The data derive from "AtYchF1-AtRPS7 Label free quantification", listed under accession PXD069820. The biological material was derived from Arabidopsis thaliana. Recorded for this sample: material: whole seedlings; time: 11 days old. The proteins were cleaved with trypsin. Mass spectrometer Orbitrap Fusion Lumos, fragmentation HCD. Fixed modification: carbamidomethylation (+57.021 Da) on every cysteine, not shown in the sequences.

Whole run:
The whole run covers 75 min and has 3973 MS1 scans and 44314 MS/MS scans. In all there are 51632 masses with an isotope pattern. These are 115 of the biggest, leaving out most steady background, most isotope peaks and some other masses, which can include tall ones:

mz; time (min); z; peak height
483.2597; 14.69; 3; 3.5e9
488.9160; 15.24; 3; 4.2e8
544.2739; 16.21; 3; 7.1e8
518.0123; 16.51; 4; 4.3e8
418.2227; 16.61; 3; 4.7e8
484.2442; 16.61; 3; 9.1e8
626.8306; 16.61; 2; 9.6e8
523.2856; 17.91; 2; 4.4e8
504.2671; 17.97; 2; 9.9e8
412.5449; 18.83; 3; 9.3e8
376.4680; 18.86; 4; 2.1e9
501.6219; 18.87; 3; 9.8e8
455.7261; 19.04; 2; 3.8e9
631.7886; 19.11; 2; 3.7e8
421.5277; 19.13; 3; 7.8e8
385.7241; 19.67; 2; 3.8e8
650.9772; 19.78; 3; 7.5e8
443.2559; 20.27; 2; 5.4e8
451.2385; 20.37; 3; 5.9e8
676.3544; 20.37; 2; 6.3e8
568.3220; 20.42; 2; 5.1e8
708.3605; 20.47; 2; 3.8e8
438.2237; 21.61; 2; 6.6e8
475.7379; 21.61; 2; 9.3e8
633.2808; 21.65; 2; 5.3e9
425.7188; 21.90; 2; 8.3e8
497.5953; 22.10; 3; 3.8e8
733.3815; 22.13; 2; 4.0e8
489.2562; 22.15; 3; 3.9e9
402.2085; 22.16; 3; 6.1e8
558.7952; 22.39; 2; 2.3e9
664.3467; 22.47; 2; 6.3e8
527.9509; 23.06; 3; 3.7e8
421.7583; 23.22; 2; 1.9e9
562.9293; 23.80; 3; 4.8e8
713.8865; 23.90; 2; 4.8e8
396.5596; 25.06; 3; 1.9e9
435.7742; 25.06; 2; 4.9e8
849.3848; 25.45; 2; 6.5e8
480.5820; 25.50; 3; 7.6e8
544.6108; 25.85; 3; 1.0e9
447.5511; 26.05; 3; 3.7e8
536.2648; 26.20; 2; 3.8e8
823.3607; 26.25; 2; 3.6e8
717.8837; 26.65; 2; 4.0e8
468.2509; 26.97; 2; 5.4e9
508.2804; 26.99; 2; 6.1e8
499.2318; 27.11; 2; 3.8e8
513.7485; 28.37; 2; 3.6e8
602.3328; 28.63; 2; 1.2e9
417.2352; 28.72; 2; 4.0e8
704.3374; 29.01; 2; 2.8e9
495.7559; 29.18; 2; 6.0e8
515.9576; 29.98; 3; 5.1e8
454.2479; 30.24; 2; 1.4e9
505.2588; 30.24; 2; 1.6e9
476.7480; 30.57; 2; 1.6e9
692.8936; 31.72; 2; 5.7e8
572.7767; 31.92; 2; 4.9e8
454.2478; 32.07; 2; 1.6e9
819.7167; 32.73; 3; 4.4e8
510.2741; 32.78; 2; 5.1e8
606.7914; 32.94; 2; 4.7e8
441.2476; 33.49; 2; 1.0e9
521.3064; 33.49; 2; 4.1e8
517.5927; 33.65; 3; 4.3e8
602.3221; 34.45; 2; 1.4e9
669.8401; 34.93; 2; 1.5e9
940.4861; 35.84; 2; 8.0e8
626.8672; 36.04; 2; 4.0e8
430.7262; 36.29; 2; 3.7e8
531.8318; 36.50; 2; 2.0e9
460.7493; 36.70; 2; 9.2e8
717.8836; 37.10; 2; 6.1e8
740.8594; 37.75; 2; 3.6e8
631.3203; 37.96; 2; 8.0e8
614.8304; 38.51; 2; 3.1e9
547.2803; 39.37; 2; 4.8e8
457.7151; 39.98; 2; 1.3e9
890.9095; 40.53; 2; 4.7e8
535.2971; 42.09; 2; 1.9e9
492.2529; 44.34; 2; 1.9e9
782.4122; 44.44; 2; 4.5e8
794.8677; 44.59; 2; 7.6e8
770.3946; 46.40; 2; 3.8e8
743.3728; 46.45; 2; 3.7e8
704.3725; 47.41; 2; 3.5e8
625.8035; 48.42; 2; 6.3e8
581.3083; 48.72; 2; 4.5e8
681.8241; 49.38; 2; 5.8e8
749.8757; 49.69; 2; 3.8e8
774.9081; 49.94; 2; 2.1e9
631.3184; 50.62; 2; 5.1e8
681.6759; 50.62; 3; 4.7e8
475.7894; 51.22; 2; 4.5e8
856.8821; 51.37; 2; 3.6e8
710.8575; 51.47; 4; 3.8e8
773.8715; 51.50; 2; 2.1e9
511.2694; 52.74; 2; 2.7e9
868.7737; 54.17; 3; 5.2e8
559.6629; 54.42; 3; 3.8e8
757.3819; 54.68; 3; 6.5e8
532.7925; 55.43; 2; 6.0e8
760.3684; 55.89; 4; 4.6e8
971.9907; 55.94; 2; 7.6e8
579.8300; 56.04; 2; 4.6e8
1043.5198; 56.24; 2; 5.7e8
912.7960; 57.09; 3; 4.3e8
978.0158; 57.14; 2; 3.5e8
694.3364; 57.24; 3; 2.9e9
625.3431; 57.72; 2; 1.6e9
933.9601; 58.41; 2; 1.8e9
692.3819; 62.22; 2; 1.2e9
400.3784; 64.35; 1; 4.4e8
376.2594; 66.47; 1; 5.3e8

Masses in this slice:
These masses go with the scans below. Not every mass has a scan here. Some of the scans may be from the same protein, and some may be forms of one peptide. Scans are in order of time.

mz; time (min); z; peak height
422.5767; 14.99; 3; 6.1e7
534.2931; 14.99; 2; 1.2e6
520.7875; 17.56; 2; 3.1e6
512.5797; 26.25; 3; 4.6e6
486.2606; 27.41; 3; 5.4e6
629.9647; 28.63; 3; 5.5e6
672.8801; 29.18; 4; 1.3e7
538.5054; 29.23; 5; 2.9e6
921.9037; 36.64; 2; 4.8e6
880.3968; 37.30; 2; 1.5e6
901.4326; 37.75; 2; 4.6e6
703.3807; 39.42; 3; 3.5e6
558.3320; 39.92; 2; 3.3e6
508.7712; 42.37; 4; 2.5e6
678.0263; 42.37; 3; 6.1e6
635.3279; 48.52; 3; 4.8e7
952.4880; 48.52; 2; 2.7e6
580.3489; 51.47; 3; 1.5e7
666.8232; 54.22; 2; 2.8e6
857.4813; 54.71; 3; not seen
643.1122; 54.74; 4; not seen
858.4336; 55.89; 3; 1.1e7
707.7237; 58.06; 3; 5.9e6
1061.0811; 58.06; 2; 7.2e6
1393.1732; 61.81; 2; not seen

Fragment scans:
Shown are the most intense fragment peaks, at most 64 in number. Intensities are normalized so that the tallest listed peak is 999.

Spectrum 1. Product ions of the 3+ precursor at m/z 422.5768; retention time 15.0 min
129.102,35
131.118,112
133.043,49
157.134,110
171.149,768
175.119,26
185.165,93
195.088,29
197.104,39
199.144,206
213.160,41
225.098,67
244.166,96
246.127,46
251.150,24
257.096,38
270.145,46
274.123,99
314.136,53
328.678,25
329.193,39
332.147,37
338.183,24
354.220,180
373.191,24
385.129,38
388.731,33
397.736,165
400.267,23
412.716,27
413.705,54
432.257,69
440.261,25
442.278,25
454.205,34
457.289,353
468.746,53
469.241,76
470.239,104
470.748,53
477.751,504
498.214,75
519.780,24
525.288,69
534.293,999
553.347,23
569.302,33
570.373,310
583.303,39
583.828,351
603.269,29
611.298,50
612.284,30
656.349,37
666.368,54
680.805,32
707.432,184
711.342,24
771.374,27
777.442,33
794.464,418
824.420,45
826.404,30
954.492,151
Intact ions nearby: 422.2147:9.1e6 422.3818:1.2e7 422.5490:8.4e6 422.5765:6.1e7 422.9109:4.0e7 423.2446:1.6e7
Explained peaks:
mz,ion
534.29,y9^2
171.15,a2
477.75,y8^2
794.46,y7
457.29,y4
583.83,y10^2
570.37,y5
199.14,b2
707.43,y6
354.22,y6^2
397.74,y7^2
954.49,y8
274.12,int LC
244.17,y2
185.17,int VL-CO
469.24,y8-NH3^2
498.21,int LCSH
525.29,y9-H2O^2
225.10,int SH
468.75,y8-H2O^2
133.04,imm. C(cam)
246.13,int LC-CO
213.16,int VL
197.10,int SH-CO
385.13,int CSH
129.10,y1-H2O
777.44,y7-NH3
388.73,y7-H2O^2
440.26,y4-NH3
338.18,int SHL
251.15,int HL
373.19,int VLC
400.27,y3
553.35,y5-NH3
Likeliest peptide: VVLCSHLGRPK
Estimated confidence: 99%
Source protein: Phosphoglycerate kinase 3, cytosolic (PGK3, Q9SAJ4)

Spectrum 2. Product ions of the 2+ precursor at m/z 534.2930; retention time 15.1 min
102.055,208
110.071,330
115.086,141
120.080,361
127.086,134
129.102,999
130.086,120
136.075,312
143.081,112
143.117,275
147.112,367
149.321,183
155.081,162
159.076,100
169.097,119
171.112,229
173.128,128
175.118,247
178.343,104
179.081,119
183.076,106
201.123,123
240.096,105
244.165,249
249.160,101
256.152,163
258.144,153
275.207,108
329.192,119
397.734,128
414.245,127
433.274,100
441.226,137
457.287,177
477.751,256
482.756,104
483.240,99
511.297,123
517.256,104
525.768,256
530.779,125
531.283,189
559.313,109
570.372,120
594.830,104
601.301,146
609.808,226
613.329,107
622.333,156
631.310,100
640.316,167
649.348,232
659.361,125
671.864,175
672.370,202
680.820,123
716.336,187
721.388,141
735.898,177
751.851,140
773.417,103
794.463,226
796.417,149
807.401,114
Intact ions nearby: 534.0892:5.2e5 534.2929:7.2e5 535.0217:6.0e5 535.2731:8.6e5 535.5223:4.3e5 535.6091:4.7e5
Against scan 1, this peptide measures about 198.14 Da lighter. The two peak together, so the shorter may have broken off the longer in the ion source. Recurring here: scan 1's y2, y4, y5, y7, y7^2 and y8^2.
Explained peaks:
mz,ion
129.10,y1-H2O
147.11,y1
110.07,imm. H
477.75,y8^2
244.17,y2
794.46,y7
457.29,y4
397.73,y7^2
130.09,y1-NH3
570.37,y5
Likeliest peptide: LCSHLGRPK
Estimated confidence: 99%
Source protein: Phosphoglycerate kinase 3, cytosolic (PGK3, Q9SAJ4)

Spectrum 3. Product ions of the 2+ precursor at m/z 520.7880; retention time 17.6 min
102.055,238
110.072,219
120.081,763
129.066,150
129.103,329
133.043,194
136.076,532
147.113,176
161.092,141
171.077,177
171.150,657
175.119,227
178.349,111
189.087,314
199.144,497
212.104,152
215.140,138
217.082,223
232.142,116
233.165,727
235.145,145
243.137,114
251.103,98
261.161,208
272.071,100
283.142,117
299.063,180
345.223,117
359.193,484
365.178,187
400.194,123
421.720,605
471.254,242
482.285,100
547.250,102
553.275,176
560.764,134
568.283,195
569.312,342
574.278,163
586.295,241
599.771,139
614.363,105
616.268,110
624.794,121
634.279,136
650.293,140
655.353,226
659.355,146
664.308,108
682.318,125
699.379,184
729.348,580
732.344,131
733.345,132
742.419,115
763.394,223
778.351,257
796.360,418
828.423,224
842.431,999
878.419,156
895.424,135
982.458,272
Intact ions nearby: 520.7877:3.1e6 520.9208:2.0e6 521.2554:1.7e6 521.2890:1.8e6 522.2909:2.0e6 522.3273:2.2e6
Against scan 1, the neutral mass is about 225.15 Da lighter. Shared peaks include that scan's b2. Moved by the same mass: that scan's y3 to 175.12 (y1 here), y4 to 232.14 (y2 here), y5 to 345.22 (y3 here), y6 to 482.29 (y4 here), y7 to 569.31 (y5 here).
Explained peaks:
mz,ion
842.43,y7
171.15,a2
421.72,y7^2
729.35,y6
199.14,b2
569.31,y5
471.25,y8^2
175.12,y1
110.07,imm. H
133.04,imm. C(cam)
365.18,y6^2
345.22,y3
232.14,y2
482.29,y4
Likeliest peptide: VVLCSHLGR
Estimated confidence: 99%
Source protein: Phosphoglycerate kinase 3, cytosolic (PGK3, Q9SAJ4)

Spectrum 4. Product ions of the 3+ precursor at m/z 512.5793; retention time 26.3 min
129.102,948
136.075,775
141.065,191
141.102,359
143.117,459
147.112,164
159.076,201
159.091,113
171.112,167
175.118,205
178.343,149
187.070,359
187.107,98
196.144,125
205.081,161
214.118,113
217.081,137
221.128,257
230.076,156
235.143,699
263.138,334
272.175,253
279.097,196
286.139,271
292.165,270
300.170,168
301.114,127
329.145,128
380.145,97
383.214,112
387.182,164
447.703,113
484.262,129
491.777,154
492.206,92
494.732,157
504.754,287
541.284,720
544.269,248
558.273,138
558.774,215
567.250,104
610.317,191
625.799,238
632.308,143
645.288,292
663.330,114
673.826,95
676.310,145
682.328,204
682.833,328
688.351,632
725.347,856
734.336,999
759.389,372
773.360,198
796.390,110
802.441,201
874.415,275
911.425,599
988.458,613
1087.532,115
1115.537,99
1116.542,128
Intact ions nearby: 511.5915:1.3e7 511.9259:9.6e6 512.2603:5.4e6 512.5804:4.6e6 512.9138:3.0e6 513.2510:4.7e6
Explained peaks:
mz,ion
136.08,imm. Y
541.28,y5
688.35,y6
988.46,y9
759.39,y7
187.07,b2
645.29,b6-NH3
874.42,y8
286.14,b3
544.27,y10^2
625.80,y11^2
175.12,y1
159.08,a2
494.73,y9^2
484.26,y4
329.15,int VND
301.11,int NDA
1087.53,y10
383.21,y3
492.21,int YVND
Likeliest peptide: ADVYVNDAFGTAHR
Estimated confidence: 99%
Source protein: Phosphoglycerate kinase 3, cytosolic (PGK3, Q9SAJ4)

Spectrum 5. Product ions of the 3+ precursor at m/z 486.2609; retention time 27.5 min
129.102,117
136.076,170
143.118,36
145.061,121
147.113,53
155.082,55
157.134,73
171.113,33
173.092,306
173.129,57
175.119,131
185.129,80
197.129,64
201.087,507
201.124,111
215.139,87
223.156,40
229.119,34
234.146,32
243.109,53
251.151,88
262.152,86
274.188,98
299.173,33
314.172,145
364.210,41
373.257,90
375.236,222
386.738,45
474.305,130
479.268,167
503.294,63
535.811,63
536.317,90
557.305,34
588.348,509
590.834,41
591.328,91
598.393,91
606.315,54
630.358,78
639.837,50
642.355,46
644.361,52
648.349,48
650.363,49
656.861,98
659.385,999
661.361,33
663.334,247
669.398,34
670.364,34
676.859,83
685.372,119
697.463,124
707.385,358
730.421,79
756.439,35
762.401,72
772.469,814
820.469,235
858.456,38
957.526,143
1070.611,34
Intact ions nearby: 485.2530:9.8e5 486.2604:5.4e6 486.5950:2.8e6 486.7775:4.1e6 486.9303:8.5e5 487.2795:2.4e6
Explained peaks:
mz,ion
707.39,y6
820.47,y7
136.08,imm. Y
479.27,y8^2
957.53,y8
175.12,y1
145.06,b2
685.37,y12^2
274.19,y2
656.86,y11^2
591.33,y10-NH3^2
536.32,y4
373.26,y3
676.86,y12-NH3^2
535.81,y9^2
650.36,y5
648.35,y11-NH3^2
1070.61,y9
Likeliest peptide: SGNQLHIGNYVVR
Estimated confidence: 99%
Source protein: Aspartyl protease AED3 (AED3, O04496)

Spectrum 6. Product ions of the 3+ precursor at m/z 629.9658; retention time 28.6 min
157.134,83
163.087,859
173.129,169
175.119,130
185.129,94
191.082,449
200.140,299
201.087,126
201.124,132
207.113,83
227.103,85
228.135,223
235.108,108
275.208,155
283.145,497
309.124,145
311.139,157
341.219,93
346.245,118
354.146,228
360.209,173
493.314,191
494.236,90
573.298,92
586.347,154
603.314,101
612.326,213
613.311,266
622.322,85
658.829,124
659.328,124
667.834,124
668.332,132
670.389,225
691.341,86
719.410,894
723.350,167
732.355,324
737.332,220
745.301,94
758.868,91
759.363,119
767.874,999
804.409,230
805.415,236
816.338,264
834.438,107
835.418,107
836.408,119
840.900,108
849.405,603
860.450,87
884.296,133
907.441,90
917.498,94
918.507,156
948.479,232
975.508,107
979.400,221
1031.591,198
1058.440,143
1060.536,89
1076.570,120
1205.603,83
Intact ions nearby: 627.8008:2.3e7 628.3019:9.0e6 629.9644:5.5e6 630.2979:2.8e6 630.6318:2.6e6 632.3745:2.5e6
Explained peaks:
mz,ion
767.87,y13^2
719.41,y6
163.09,a1
849.41,y14^2
191.08,b1
732.36,y12^2
200.14,int AK
948.48,y8
354.15,b2
493.31,y4
360.21,y6^2
723.35,y12-H2O^2
275.21,y2
668.33,y11^2+i
201.09,int AE
658.83,y11-H2O^2
659.33,y11-H2O^2+i
667.83,y11^2
1076.57,y9
759.36,y13-NH3^2
346.25,y3
235.11,int YA
840.90,y14-NH3^2
834.44,y7
603.31,y10^2
758.87,y13-H2O^2
227.10,int PE
207.11,int YA-CO
Likeliest peptide: [Carbamyl]-FYAEEEKNDPEFAKK
Estimated confidence: 85%
Source protein: Phosphoglycerate kinase 3, cytosolic (PGK3, Q9SAJ4)

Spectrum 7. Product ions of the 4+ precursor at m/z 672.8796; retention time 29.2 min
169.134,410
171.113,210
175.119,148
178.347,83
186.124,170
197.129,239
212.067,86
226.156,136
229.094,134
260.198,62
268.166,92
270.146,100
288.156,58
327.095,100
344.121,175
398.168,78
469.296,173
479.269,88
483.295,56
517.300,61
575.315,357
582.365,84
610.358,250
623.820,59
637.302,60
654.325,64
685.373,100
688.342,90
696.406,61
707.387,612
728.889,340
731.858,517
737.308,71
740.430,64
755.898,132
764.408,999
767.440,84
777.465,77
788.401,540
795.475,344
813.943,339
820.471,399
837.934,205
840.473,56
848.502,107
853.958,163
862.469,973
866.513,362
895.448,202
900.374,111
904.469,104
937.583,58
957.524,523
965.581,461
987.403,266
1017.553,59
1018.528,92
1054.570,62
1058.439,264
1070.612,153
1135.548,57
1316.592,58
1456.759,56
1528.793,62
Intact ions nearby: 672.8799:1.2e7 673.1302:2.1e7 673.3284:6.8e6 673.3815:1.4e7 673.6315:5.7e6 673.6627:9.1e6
Compared with scan 5, this peptide measures about 1231.73 Da heavier. Recurring here: that scan's y1, y6, y7, y8, y8^2, y9 and y12^2.
Explained peaks:
mz,ion
764.41,y14^2
862.47,y16^2
707.39,y6
957.52,y8
965.58,b10
169.13,int VP-CO
820.47,y7
866.51,b9
575.32,y16^3
728.89,y13^2
813.94,y15^2
610.36,int PKPTSV
197.13,int VP
171.11,b2
186.12,int GK
853.96,y16-NH3^2
1070.61,y9
175.12,y1
226.16,int KP
755.90,y14-NH3^2
848.50,b9-H2O
685.37,y12^2
270.15,int TSV-H2O
268.17,int PVA
479.27,y8^2
1054.57,y20^2
288.16,int TSV
937.58,a10
1456.76,y13
483.30,b10^2
Likeliest peptide: VAGKPKPTSVPVASGNQLHIGNYVVR
Estimated confidence: 99%
Source protein: Aspartyl protease AED3 (AED3, O04496)

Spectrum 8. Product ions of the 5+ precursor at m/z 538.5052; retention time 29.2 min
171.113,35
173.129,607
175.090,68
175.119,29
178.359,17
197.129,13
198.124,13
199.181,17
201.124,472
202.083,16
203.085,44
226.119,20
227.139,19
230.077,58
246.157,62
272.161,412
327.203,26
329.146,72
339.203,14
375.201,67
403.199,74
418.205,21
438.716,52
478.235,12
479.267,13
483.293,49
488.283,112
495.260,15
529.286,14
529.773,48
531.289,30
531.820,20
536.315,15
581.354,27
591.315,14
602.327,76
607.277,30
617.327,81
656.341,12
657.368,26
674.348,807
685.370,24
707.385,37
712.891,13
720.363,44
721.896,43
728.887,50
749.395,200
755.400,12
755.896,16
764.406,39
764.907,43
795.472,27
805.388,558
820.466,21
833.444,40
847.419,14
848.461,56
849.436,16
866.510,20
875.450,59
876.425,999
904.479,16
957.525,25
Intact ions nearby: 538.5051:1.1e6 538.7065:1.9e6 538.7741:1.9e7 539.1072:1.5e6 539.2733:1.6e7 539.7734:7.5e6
The same neutral mass as scan 7, in a different charge state and at about the same time. Recurring here: scan 7's y1, y6, y7, y8, y8^2, y12^2, y13^2 and y14^2.
Explained peaks:
mz,ion
728.89,y13^2
483.29,b10^2
764.91,y14^2+i
764.41,y14^2
707.39,y6
171.11,b2
175.12,y1
581.35,b12^2
957.53,y8
685.37,y12^2
820.47,y7
866.51,b9
531.82,b11^2
755.90,y14-NH3^2
536.32,y4
339.20,b4-NH3
479.27,y8^2
755.40,y14-H2O^2
Likeliest peptide: VAGKPKPTSVPVASGNQLHIGNYVVR
Estimated confidence: 90%
Source protein: Aspartyl protease AED3 (AED3, O04496)

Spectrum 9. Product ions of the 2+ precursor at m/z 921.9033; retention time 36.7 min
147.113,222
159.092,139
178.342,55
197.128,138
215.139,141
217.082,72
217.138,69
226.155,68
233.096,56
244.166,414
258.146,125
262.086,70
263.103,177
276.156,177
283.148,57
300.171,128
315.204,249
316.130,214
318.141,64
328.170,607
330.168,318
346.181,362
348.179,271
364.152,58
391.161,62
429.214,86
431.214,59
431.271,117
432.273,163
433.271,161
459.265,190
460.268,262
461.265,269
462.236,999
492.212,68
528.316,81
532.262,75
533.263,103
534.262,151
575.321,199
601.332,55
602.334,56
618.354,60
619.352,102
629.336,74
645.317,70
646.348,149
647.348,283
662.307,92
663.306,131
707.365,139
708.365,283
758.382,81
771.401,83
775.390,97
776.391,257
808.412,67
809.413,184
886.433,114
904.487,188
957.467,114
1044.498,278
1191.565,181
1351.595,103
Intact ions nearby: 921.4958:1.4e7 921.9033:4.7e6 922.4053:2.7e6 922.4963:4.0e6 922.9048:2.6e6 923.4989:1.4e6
Explained peaks:
mz,ion
244.17,y2
1044.50,y10
315.20,y3
147.11,y1
1191.57,y11
886.43,y8
957.47,y9
1351.60,y12
771.40,y7
528.32,y5
226.16,y2-H2O
492.21,b5
391.16,b4
Likeliest peptide: GAFDTCFSADNENVAPK
Estimated confidence: 99%
Source protein: Aspartyl protease AED3 (AED3, O04496)

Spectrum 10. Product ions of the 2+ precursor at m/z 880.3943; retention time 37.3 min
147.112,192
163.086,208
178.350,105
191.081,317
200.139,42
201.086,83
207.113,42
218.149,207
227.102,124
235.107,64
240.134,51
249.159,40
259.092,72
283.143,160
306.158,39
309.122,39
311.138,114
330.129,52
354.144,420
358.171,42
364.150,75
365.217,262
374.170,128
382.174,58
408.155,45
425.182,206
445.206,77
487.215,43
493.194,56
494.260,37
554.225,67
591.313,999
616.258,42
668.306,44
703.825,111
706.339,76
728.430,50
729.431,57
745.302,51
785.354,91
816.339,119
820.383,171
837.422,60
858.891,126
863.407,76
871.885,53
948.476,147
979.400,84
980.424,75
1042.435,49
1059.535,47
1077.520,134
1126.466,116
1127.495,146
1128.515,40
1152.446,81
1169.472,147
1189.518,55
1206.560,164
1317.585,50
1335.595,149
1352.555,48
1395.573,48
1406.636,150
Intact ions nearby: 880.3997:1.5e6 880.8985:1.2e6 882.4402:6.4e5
Against scan 6, the neutral mass is about 128.10 Da lighter. Shared peaks include that scan's b1 and b2. Moved by the same mass: scan 6's y2 to 147.11 (y1 here), y3 to 218.15 (y2 here), y4 to 365.22 (y3 here), y6 to 591.31 (y5 here), y7 to 706.34 (y6 here).
Explained peaks:
mz,ion
591.31,y5
354.14,b2
191.08,b1
365.22,y3
163.09,a1
218.15,y2
425.18,b3
147.11,y1
820.38,y7
1206.56,y10
1406.64,y12
1335.60,y11
948.48,y8
1169.47,b9
1077.52,y9
374.17,int PEF
227.10,int PE
703.83,y12^2
785.35,y13^2
201.09,int AE
1152.45,b9-NH3
445.21,int PEFA
706.34,y6
364.15,int YAE
259.09,int EE
554.23,b4
235.11,int YA
493.19,int YAEE
871.89,p-NH3^2
330.13,int AEE
1317.59,y11-H2O
1395.57,b11
668.31,y11^2
487.22,int EKND
200.14,y2-H2O
207.11,int YA-CO
358.17,int KND
494.26,y4
Likeliest peptide: [Carbamyl]-FYAEEEKNDPEFAK
Estimated confidence: 85%
Source protein: Phosphoglycerate kinase 3, cytosolic (PGK3, Q9SAJ4)

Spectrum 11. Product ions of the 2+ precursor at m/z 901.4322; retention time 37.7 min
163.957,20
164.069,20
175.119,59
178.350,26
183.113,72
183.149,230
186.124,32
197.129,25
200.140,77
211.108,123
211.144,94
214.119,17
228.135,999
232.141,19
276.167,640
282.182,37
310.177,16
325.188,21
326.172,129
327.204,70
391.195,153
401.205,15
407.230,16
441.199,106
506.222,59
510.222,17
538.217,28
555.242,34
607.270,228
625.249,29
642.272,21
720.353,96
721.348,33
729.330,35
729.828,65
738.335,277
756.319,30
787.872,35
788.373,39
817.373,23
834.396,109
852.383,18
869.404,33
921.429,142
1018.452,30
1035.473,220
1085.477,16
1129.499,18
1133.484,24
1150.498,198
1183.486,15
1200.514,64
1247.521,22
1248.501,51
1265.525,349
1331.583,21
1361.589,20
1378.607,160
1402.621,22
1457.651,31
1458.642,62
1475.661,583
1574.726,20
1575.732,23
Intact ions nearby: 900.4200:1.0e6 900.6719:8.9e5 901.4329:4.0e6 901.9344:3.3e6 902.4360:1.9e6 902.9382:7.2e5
Explained peaks:
mz,ion
228.14,b2
276.17,y2
1475.66,y13
1265.53,y11
738.34,y13^2
183.15,int PL-CO
607.27,y5
1035.47,y9
1150.50,y10
1378.61,y12
391.20,y3
921.43,y8
326.17,int PLD
211.11,b2-NH3
834.40,y7
441.20,int PLDD
720.35,y6
211.14,int PL
200.14,a2
327.20,b3
729.83,y13-NH3^2
1458.64,y13-NH3
506.22,y4
175.12,y1
1248.50,y11-NH3
788.37,y14^2+i
787.87,y14^2
729.33,y13-H2O^2
555.24,int PLDDN
186.12,int NV-CO
1457.65,y13-H2O
1018.45,y9-NH3
197.13,int VP
817.37,y7-NH3
1575.73,y14+i
1247.52,y11-H2O
642.27,int PLDDNS
1574.73,y14
1361.59,y12-NH3
214.12,int NV
407.23,b4-NH3
310.18,b3-NH3
Likeliest peptide: LNVPLDDNSNITDDTR
Estimated confidence: 99%
Source protein: Phosphoglycerate kinase 3, cytosolic (PGK3, Q9SAJ4)

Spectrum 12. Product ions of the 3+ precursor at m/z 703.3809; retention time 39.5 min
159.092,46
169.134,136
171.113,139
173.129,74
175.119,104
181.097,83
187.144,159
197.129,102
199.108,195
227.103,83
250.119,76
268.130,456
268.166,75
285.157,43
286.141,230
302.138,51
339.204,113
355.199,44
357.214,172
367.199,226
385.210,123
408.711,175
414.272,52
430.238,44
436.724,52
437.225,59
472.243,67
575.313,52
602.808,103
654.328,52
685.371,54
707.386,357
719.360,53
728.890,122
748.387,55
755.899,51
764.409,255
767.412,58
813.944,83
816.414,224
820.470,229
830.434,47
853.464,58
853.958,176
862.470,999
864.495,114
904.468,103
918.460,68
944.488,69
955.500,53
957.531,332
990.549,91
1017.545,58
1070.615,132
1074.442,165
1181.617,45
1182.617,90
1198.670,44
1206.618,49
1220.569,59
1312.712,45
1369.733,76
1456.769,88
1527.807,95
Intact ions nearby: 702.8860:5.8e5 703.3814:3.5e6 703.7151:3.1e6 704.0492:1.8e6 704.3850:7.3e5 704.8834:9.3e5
Compared with scan 7, the neutral mass is about 580.37 Da lighter. Recurring here: scan 7's y8, y9, y12^2, y13, y13^2, y14^2, y15^2 and y16^2. Moved by the same mass: scan 7's b9 to 286.14 (b3 here), b10 to 385.21 (b4 here).
Explained peaks:
mz,ion
862.47,y16^2
268.13,b3-H2O
707.39,y6
957.53,y8
764.41,y14^2
286.14,b3
820.47,y7
367.20,b4-H2O
199.11,b2
853.96,y16-NH3^2
357.21,a4
171.11,a2
169.13,int VP-CO
1070.62,y9
385.21,b4
728.89,y13^2
175.12,y1
197.13,int VP
1527.81,y14
1456.77,y13
813.94,y15^2
181.10,b2-H2O
1369.73,y12
268.17,int PVA
853.46,y16-H2O^2
685.37,y12^2
755.90,y14-NH3^2
1312.71,y11
355.20,int PVAS
1198.67,y10
285.16,int IGN
Likeliest peptide: PTSVPVASGNQLHIGNYVVR
Estimated confidence: 99%
Source protein: Aspartyl protease AED3 (AED3, O04496)

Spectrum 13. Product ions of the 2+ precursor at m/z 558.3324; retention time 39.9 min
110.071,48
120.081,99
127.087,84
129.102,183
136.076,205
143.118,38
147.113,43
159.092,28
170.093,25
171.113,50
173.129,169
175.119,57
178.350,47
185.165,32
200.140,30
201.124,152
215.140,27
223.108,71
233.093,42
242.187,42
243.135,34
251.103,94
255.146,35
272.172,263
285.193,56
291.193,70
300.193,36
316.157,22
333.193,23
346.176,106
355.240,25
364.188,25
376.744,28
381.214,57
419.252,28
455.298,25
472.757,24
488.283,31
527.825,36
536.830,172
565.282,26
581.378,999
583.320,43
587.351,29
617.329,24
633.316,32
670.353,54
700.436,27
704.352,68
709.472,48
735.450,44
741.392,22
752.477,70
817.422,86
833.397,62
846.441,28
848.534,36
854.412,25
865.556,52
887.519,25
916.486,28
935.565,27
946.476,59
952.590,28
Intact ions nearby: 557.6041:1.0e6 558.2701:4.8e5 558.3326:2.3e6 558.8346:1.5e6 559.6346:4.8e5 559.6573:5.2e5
Explained peaks:
mz,ion
581.38,y5
272.17,y2
136.08,imm. Y
173.13,int SL-CO
201.12,int SL
346.18,b3-H2O
251.10,b2
223.11,a2
291.19,y5^2
752.48,y6
175.12,y1
285.19,int LK[Carbamyl]
865.56,y7
735.45,y6-NH3
233.09,b2-H2O
848.53,y7-NH3
255.15,y2-NH3
376.74,y6^2
952.59,y8
935.57,y8-NH3
364.19,b3
Likeliest peptide: YSLK[Carbamyl]PLVPR
Estimated confidence: 90%
Source protein: Phosphoglycerate kinase 3, cytosolic (PGK3, Q9SAJ4)

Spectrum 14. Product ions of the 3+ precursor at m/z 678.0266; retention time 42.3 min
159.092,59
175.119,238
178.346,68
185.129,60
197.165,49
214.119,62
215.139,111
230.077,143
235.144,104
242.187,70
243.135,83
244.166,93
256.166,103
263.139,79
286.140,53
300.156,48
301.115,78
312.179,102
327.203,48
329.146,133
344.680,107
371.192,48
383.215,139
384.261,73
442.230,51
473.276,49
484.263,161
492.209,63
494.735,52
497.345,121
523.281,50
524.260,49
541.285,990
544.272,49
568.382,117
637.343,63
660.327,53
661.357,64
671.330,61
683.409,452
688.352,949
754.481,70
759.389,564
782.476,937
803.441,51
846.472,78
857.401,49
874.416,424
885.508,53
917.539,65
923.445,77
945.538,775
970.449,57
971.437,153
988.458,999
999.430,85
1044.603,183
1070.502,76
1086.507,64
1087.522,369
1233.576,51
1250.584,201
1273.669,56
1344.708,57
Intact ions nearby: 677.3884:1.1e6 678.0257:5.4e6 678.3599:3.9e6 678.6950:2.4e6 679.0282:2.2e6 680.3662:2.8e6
Relative to scan 4, this peptide measures about 496.34 Da heavier. Shared peaks include that scan's y5, y6, y7, y8, y9, y9^2, y10 and y10^2. Shifted by that mass: scan 4's b2 to 683.41 (b7 here), b3 to 782.48 (b8 here).
Explained peaks:
mz,ion
988.46,y9
541.29,y5
688.35,y6
782.48,b8
945.54,b9
759.39,y7
683.41,b7
874.42,y8
1087.52,y10
175.12,y1
1250.58,y11
1044.60,b10
484.26,y4
971.44,y9-NH3
230.08,int ND
383.22,y3
329.15,int VND
497.35,b5
568.38,b6
344.68,y6^2
235.14,int VY-CO
256.17,int LAA
312.18,y2
263.14,int VY
301.12,int NDA
1070.50,y10-NH3
384.26,b4
242.19,b2
754.48,a8
637.34,b12^2
492.21,int YVND
214.12,int VN
671.33,y6-NH3
185.13,int LA
1344.71,b13
970.45,y9-H2O
1273.67,b12
286.14,int ADV
494.74,y9^2
1233.58,y11-NH3
524.26,y5-NH3
473.28,b9^2
544.27,y10^2
327.20,int AALA
300.16,int LAD
371.19,y7-H2O^2
Likeliest peptide: KLAALADVYVNDAFGTAHR
Estimated confidence: 99%
Source protein: Phosphoglycerate kinase 3, cytosolic (PGK3, Q9SAJ4)

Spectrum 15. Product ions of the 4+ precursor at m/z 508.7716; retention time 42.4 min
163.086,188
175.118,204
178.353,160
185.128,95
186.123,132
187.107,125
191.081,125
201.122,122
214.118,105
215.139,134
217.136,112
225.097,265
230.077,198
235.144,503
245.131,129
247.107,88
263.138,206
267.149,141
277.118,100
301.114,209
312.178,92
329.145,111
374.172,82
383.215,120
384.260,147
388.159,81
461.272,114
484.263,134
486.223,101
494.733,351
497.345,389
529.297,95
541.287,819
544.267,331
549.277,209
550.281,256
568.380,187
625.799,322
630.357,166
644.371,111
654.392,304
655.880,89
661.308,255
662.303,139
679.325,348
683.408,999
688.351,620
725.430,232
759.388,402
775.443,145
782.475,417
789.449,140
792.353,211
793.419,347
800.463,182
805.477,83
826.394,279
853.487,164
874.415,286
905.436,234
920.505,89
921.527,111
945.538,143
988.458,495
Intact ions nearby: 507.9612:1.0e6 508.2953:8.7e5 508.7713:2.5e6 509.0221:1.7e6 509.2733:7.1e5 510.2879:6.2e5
Same neutral mass as scan 14, at another charge and at about the same time. Shared peaks include that scan's y4, y5, y6, y7, y8, y9, y9^2 and y10^2.
Explained peaks:
mz,ion
683.41,b7
541.29,y5
688.35,y6
235.14,int VY-CO
988.46,y9
782.48,b8
759.39,y7
497.35,b5
494.73,y9^2
544.27,y10^2
625.80,y11^2
874.42,y8
301.11,int NDA
263.14,int VY
175.12,y1
230.08,int ND
568.38,b6
384.26,b4
945.54,b9
484.26,y4
186.12,int VN-CO
383.22,y3
329.15,int VND
214.12,int VN
486.22,y9-NH3^2
185.13,int LA
312.18,y2
Likeliest peptide: KLAALADVYVNDAFGTAHR
Estimated confidence: 99%
Source protein: Phosphoglycerate kinase 3, cytosolic (PGK3, Q9SAJ4)

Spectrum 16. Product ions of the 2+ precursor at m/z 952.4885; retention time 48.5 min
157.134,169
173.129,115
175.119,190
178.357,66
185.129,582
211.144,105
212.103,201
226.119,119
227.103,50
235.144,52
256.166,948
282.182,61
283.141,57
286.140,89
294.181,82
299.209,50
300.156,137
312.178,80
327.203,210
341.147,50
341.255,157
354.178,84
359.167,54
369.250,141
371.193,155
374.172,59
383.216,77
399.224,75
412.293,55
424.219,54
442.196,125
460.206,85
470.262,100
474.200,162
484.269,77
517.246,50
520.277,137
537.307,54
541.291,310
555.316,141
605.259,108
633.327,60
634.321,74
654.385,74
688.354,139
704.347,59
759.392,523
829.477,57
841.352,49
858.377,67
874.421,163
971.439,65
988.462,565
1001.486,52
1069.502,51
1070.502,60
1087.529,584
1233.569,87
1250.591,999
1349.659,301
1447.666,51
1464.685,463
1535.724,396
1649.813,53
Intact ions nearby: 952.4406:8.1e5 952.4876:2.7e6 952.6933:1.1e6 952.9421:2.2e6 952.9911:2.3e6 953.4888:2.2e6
Compared with scan 15, this peptide measures about 128.09 Da lighter. The peaks in common include that scan's y2, y3, y4, y5, y6, y7, y8 and y9. Moved by the same mass: that scan's b4 to 256.17 (b3 here), b5 to 369.25 (b4 here), b7 to 555.32 (b6 here), b8 to 654.39 (b7 here).
Explained peaks:
mz,ion
1250.59,y11
256.17,b3
1087.53,y10
185.13,b2
988.46,y9
759.39,y7
1464.69,y13
1535.72,y14
541.29,y5
1349.66,y12
327.20,int AALA
175.12,y1
157.13,a2
874.42,y8
341.26,a4
371.19,int ALAD
555.32,b6
369.25,b4
688.35,y6
300.16,int LAD
286.14,int ADV
1233.57,y11-NH3
312.18,y2
484.27,y4
383.22,y3
399.22,int LADV
654.39,b7
971.44,y9-NH3
1070.50,y10-NH3
537.31,b6-H2O
1447.67,y13-NH3
Likeliest peptide: LAALADVYVNDAFGTAHR
Estimated confidence: 99%
Source protein: Phosphoglycerate kinase 3, cytosolic (PGK3, Q9SAJ4)

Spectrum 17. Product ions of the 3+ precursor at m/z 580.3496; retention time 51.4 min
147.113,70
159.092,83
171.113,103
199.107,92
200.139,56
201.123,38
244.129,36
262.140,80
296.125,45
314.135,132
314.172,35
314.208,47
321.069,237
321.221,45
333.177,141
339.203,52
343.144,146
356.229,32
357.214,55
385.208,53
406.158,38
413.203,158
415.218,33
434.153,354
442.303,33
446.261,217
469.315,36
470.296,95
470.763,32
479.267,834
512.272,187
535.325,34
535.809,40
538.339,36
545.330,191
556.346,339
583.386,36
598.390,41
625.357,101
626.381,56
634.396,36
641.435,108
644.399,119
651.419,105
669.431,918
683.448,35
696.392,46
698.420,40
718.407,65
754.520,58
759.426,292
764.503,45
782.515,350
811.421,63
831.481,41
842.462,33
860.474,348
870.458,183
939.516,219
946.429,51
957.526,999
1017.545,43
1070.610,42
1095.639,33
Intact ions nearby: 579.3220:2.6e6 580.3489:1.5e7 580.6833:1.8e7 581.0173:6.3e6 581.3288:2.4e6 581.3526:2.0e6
Explained peaks:
mz,ion
957.53,y9
669.43,b7
479.27,y9^2
782.52,b8
860.47,y8
556.35,b6
759.43,y7
939.52,y9-H2O
446.26,y4
545.33,y5
512.27,int PTDVV
413.20,int PTDV
333.18,y3
314.14,int PTD
644.40,y6
641.44,a7
651.42,b7-H2O
171.11,int PT-CO
625.36,int PTDVVI
199.11,int PT
262.14,y2
147.11,y1
754.52,a8
200.14,b2
357.21,int GVSL
339.20,b4-NH3
314.21,int SLL
764.50,b8-H2O
296.13,int PTD-H2O
1070.61,y10
535.81,y10^2
201.12,int SL
538.34,b6-H2O
244.13,y2-H2O
314.17,int DVV
415.22,int TDVV
842.46,y8-H2O
1095.64,b11
356.23,b4
Likeliest peptide: AKGVSLLLPTDVVIADK
Estimated confidence: 99%
Source protein: Phosphoglycerate kinase 3, cytosolic (PGK3, Q9SAJ4)

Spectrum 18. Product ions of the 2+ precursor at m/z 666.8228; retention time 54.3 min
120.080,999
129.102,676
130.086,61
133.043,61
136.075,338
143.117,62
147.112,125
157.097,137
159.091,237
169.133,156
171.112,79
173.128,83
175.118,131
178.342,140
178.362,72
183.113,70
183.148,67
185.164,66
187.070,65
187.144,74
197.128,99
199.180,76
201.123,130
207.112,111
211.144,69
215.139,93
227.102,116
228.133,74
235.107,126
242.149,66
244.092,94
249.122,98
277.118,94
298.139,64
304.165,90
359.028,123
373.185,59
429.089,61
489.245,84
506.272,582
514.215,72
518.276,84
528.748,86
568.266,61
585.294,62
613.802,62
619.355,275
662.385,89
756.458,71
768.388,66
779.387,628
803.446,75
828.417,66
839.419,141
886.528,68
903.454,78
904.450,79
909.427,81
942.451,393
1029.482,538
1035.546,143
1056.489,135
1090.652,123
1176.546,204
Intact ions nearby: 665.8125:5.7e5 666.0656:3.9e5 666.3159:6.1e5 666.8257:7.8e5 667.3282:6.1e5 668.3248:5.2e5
Explained peaks:
mz,ion
120.08,imm. F
129.10,a2
779.39,y6
506.27,y4
1029.48,y8
942.45,y7
136.08,imm. Y
619.36,y5
1176.55,y9
157.10,b2
175.12,y1
235.11,int FS
207.11,int FS-CO
304.17,b3
489.25,y4-NH3
211.14,int LP
183.15,int LP-CO
133.04,imm. C(cam)
373.19,b4-H2O
Likeliest peptide: GVFSYCLPSFR
Estimated confidence: 99%
Source protein: Aspartyl protease AED3 (AED3, O04496)

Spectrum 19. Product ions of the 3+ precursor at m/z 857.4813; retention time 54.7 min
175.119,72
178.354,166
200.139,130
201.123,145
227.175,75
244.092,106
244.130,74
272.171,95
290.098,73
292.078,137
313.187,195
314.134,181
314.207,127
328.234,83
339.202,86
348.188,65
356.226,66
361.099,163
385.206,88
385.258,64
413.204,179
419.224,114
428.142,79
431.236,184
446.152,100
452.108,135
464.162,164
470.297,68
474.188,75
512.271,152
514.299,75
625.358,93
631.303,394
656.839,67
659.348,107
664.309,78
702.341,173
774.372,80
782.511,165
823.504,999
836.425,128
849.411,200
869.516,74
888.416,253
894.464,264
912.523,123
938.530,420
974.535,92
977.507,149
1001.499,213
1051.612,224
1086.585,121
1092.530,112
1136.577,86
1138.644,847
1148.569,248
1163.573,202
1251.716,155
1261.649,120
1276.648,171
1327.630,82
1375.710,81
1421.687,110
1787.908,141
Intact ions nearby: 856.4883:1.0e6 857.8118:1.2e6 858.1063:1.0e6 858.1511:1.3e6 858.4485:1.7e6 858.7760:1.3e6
Explained peaks:
mz,ion
631.30,y6
894.46,y17^2
1163.57,y11
849.41,y8
314.13,int PTD
413.20,int PTDV
702.34,y7
1276.65,y12
782.51,b8
512.27,int PTDVV
977.51,y9
1787.91,y17
200.14,b2
314.21,int SLL
419.22,y4
1092.53,y10
625.36,int PTDVVI
339.20,b4-NH3
328.23,a4
1375.71,y13
244.13,int GVS
356.23,b4
348.19,y3
Likeliest peptide: AKGVSLLLPTDVVIADKFAPDANSK via the M+1 peak
Estimated confidence: 99%
Source protein: Phosphoglycerate kinase 3, cytosolic (PGK3, Q9SAJ4)

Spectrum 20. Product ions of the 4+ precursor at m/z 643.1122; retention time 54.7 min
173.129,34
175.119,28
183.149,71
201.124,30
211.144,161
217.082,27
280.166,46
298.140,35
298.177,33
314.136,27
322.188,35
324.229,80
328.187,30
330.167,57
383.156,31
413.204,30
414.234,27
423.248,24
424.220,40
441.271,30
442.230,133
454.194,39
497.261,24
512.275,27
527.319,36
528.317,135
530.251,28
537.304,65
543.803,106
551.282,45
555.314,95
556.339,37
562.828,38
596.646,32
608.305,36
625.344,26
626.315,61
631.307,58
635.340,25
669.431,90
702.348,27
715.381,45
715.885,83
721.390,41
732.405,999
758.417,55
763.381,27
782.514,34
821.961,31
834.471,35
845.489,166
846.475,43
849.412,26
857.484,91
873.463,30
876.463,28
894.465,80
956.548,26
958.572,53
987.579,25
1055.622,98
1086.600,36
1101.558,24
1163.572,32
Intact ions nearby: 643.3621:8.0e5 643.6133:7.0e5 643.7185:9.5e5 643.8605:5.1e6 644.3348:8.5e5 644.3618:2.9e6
Compared with scan 17, this peptide measures about 830.39 Da heavier. The peaks in common include that scan's b7 and b8. Moved by the same mass, divided by the ion's charge: that scan's y3 to 1163.57 (y11 here), y9^2 to 894.47 (y17^2 here).
Explained peaks:
mz,ion
669.43,b7
894.47,y17^2
631.31,y6
782.51,b8
596.65,y17^3
1163.57,y11
702.35,y7
849.41,y8
Likeliest peptide: AKGVSLLLPTDVVIADKFAPDANSK
Estimated confidence: 90%
Source protein: Phosphoglycerate kinase 3, cytosolic (PGK3, Q9SAJ4)
Likely co-fragmented peptide: SLPLIQEISMR, charge 2, m/z 643.86; its peaks: y1 175.12, b2 201.12, b3 298.18, y6 763.38, y7 876.46, y9 1086.60

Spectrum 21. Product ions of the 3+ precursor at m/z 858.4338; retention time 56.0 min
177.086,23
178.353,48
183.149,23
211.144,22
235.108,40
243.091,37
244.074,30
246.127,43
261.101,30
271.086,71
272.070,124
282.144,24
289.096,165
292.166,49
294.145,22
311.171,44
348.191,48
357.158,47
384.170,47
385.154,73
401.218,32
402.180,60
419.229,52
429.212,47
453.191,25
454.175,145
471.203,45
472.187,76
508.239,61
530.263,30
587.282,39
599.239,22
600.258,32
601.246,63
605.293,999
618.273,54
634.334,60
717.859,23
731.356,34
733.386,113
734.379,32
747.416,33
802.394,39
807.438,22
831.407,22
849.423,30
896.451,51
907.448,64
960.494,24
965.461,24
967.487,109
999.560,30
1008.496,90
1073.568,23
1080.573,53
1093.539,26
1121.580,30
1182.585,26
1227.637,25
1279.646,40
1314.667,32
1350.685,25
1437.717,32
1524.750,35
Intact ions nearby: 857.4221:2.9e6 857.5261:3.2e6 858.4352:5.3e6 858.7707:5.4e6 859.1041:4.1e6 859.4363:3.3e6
Explained peaks:
mz,ion
1008.50,y9
907.45,y8
634.33,y6
1279.65,y12
1524.75,y15
747.42,y7
1437.72,y14
1121.58,y10
1350.69,y13
183.15,a2
717.86,b14-H2O^2
831.41,y16^2
211.14,b2
Likeliest peptide: LPMENTLIHSSAGTLTCLSMAGIR
Estimated confidence: 90%
Source protein: Aspartyl protease AED3 (AED3, O04496)

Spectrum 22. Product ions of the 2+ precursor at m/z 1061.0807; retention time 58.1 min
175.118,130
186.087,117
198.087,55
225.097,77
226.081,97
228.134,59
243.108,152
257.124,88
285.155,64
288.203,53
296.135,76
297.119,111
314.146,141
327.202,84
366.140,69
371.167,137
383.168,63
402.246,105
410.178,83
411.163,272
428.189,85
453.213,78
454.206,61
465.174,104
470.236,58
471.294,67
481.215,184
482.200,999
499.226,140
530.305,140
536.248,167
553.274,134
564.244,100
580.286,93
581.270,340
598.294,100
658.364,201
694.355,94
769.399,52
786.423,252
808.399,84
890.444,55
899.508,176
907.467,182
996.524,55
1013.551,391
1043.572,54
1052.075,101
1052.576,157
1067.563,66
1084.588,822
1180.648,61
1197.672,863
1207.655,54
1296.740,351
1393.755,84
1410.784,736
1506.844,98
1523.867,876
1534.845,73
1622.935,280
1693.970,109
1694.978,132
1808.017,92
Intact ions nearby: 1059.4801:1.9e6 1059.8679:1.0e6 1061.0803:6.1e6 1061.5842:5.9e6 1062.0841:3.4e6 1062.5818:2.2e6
Explained peaks:
mz,ion
482.20,b5-NH3
1523.87,y13
1197.67,y10
1084.59,y9
1410.78,y12
1013.55,y8
1296.74,y11
581.27,b6-NH3
1622.94,y14
411.16,b4-NH3
786.42,y6
658.36,y5
481.22,b5-H2O
907.47,b9-NH3
899.51,y7
1052.58,p-NH3^2
243.11,b2
314.15,b3
530.31,y4
499.23,b5
371.17,int QQN
1694.98,y15+i
175.12,y1
186.09,int NA
297.12,b3-NH3
1693.97,y15
402.25,y3
1052.08,p-H2O^2
598.29,b6
1506.84,y13-NH3
226.08,b2-NH3
694.36,b7-NH3
580.29,b6-H2O
1808.02,y16
257.12,int QQ
428.19,b4
808.40,b8-NH3
327.20,int VLN
1393.76,y12-NH3
410.18,b4-H2O
225.10,b2-H2O
296.14,b3-H2O
1067.56,y9-NH3
285.16,int NAV
1180.65,y10-NH3
228.13,int LN
996.52,y8-NH3
288.20,y2
769.40,y6-NH3
Likeliest peptide: QNANAVLNVIANLQQQNLR
Estimated confidence: 99%
Source protein: Aspartyl protease AED3 (AED3, O04496)

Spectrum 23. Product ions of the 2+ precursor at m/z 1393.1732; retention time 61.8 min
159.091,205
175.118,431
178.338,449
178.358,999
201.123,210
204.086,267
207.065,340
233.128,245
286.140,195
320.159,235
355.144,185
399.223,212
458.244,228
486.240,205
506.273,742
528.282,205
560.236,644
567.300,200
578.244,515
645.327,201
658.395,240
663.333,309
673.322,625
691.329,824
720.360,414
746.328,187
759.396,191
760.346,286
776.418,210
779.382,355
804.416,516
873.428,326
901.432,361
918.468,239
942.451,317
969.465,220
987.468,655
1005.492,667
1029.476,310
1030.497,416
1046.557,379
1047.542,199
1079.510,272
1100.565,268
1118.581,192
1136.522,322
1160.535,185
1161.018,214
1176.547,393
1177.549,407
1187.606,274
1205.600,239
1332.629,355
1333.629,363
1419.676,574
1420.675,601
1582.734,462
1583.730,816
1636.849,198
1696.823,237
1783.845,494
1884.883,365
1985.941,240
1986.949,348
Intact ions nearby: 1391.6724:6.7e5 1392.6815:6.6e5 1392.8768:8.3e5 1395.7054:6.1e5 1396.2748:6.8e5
Explained peaks:
mz,ion
1583.73,y13+i
506.27,y4
1420.68,y12+i
1419.68,y12
1582.73,y13
175.12,y1
1177.55,y9+i
1176.55,y9
1333.63,y11+i
901.43,b9
779.38,y6
1332.63,y11
942.45,y7
1029.48,y8
458.24,a5
528.28,int PMSLV
486.24,b5
567.30,b6-H2O
355.14,b4-H2O
Likeliest peptide: GPMSLVSQTTSLYSGVFSYCLPSFR via the M+1 peak
Estimated confidence: 90%
Source protein: Aspartyl protease AED3 (AED3, O04496)

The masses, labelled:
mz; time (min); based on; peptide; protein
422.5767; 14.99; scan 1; VVLCSHLGRPK; PGK3
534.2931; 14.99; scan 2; LCSHLGRPK; PGK3
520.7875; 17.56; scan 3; VVLCSHLGR; PGK3
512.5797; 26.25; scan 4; ADVYVNDAFGTAHR; PGK3
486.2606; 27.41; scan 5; SGNQLHIGNYVVR; AED3
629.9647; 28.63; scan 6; [Carbamyl]-FYAEEEKNDPEFAKK; PGK3
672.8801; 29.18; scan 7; VAGKPKPTSVPVASGNQLHIGNYVVR; AED3
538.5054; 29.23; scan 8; VAGKPKPTSVPVASGNQLHIGNYVVR; AED3
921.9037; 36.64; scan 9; GAFDTCFSADNENVAPK; AED3
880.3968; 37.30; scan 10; [Carbamyl]-FYAEEEKNDPEFAK; PGK3
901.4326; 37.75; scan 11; LNVPLDDNSNITDDTR; PGK3
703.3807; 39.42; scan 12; PTSVPVASGNQLHIGNYVVR; AED3
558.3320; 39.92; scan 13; YSLK[Carbamyl]PLVPR; PGK3
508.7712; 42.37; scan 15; KLAALADVYVNDAFGTAHR; PGK3
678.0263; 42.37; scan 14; KLAALADVYVNDAFGTAHR; PGK3
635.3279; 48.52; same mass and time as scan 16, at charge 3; LAALADVYVNDAFGTAHR; PGK3
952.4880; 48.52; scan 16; LAALADVYVNDAFGTAHR; PGK3
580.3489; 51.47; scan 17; AKGVSLLLPTDVVIADK; PGK3
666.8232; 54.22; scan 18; GVFSYCLPSFR; AED3
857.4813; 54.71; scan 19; AKGVSLLLPTDVVIADKFAPDANSK via the M+1 peak; PGK3
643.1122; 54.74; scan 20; AKGVSLLLPTDVVIADKFAPDANSK; PGK3
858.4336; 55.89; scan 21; LPMENTLIHSSAGTLTCLSMAGIR; AED3
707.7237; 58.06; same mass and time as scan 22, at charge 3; QNANAVLNVIANLQQQNLR; AED3
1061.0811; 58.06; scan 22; QNANAVLNVIANLQQQNLR; AED3
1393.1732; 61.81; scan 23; GPMSLVSQTTSLYSGVFSYCLPSFR via the M+1 peak; AED3

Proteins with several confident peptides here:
- Scans 1, 2, 3, 4, 6, 10, 11, 13, 14, 15, 16, 17, 19 and 20: 12 peptides of Phosphoglycerate kinase 3, cytosolic (PGK3, Q9SAJ4). These scans cover residues 26-41, 59-69, 75-83, 123-155 and 260-284 of its 401 residues.
- Scans 5, 7, 8, 9, 12, 18, 21, 22 and 23: 8 peptides of Aspartyl protease AED3 (AED3, O04496). These scans cover residues 82-107, 236-260, 361-377 and 389-431 of its 449 residues.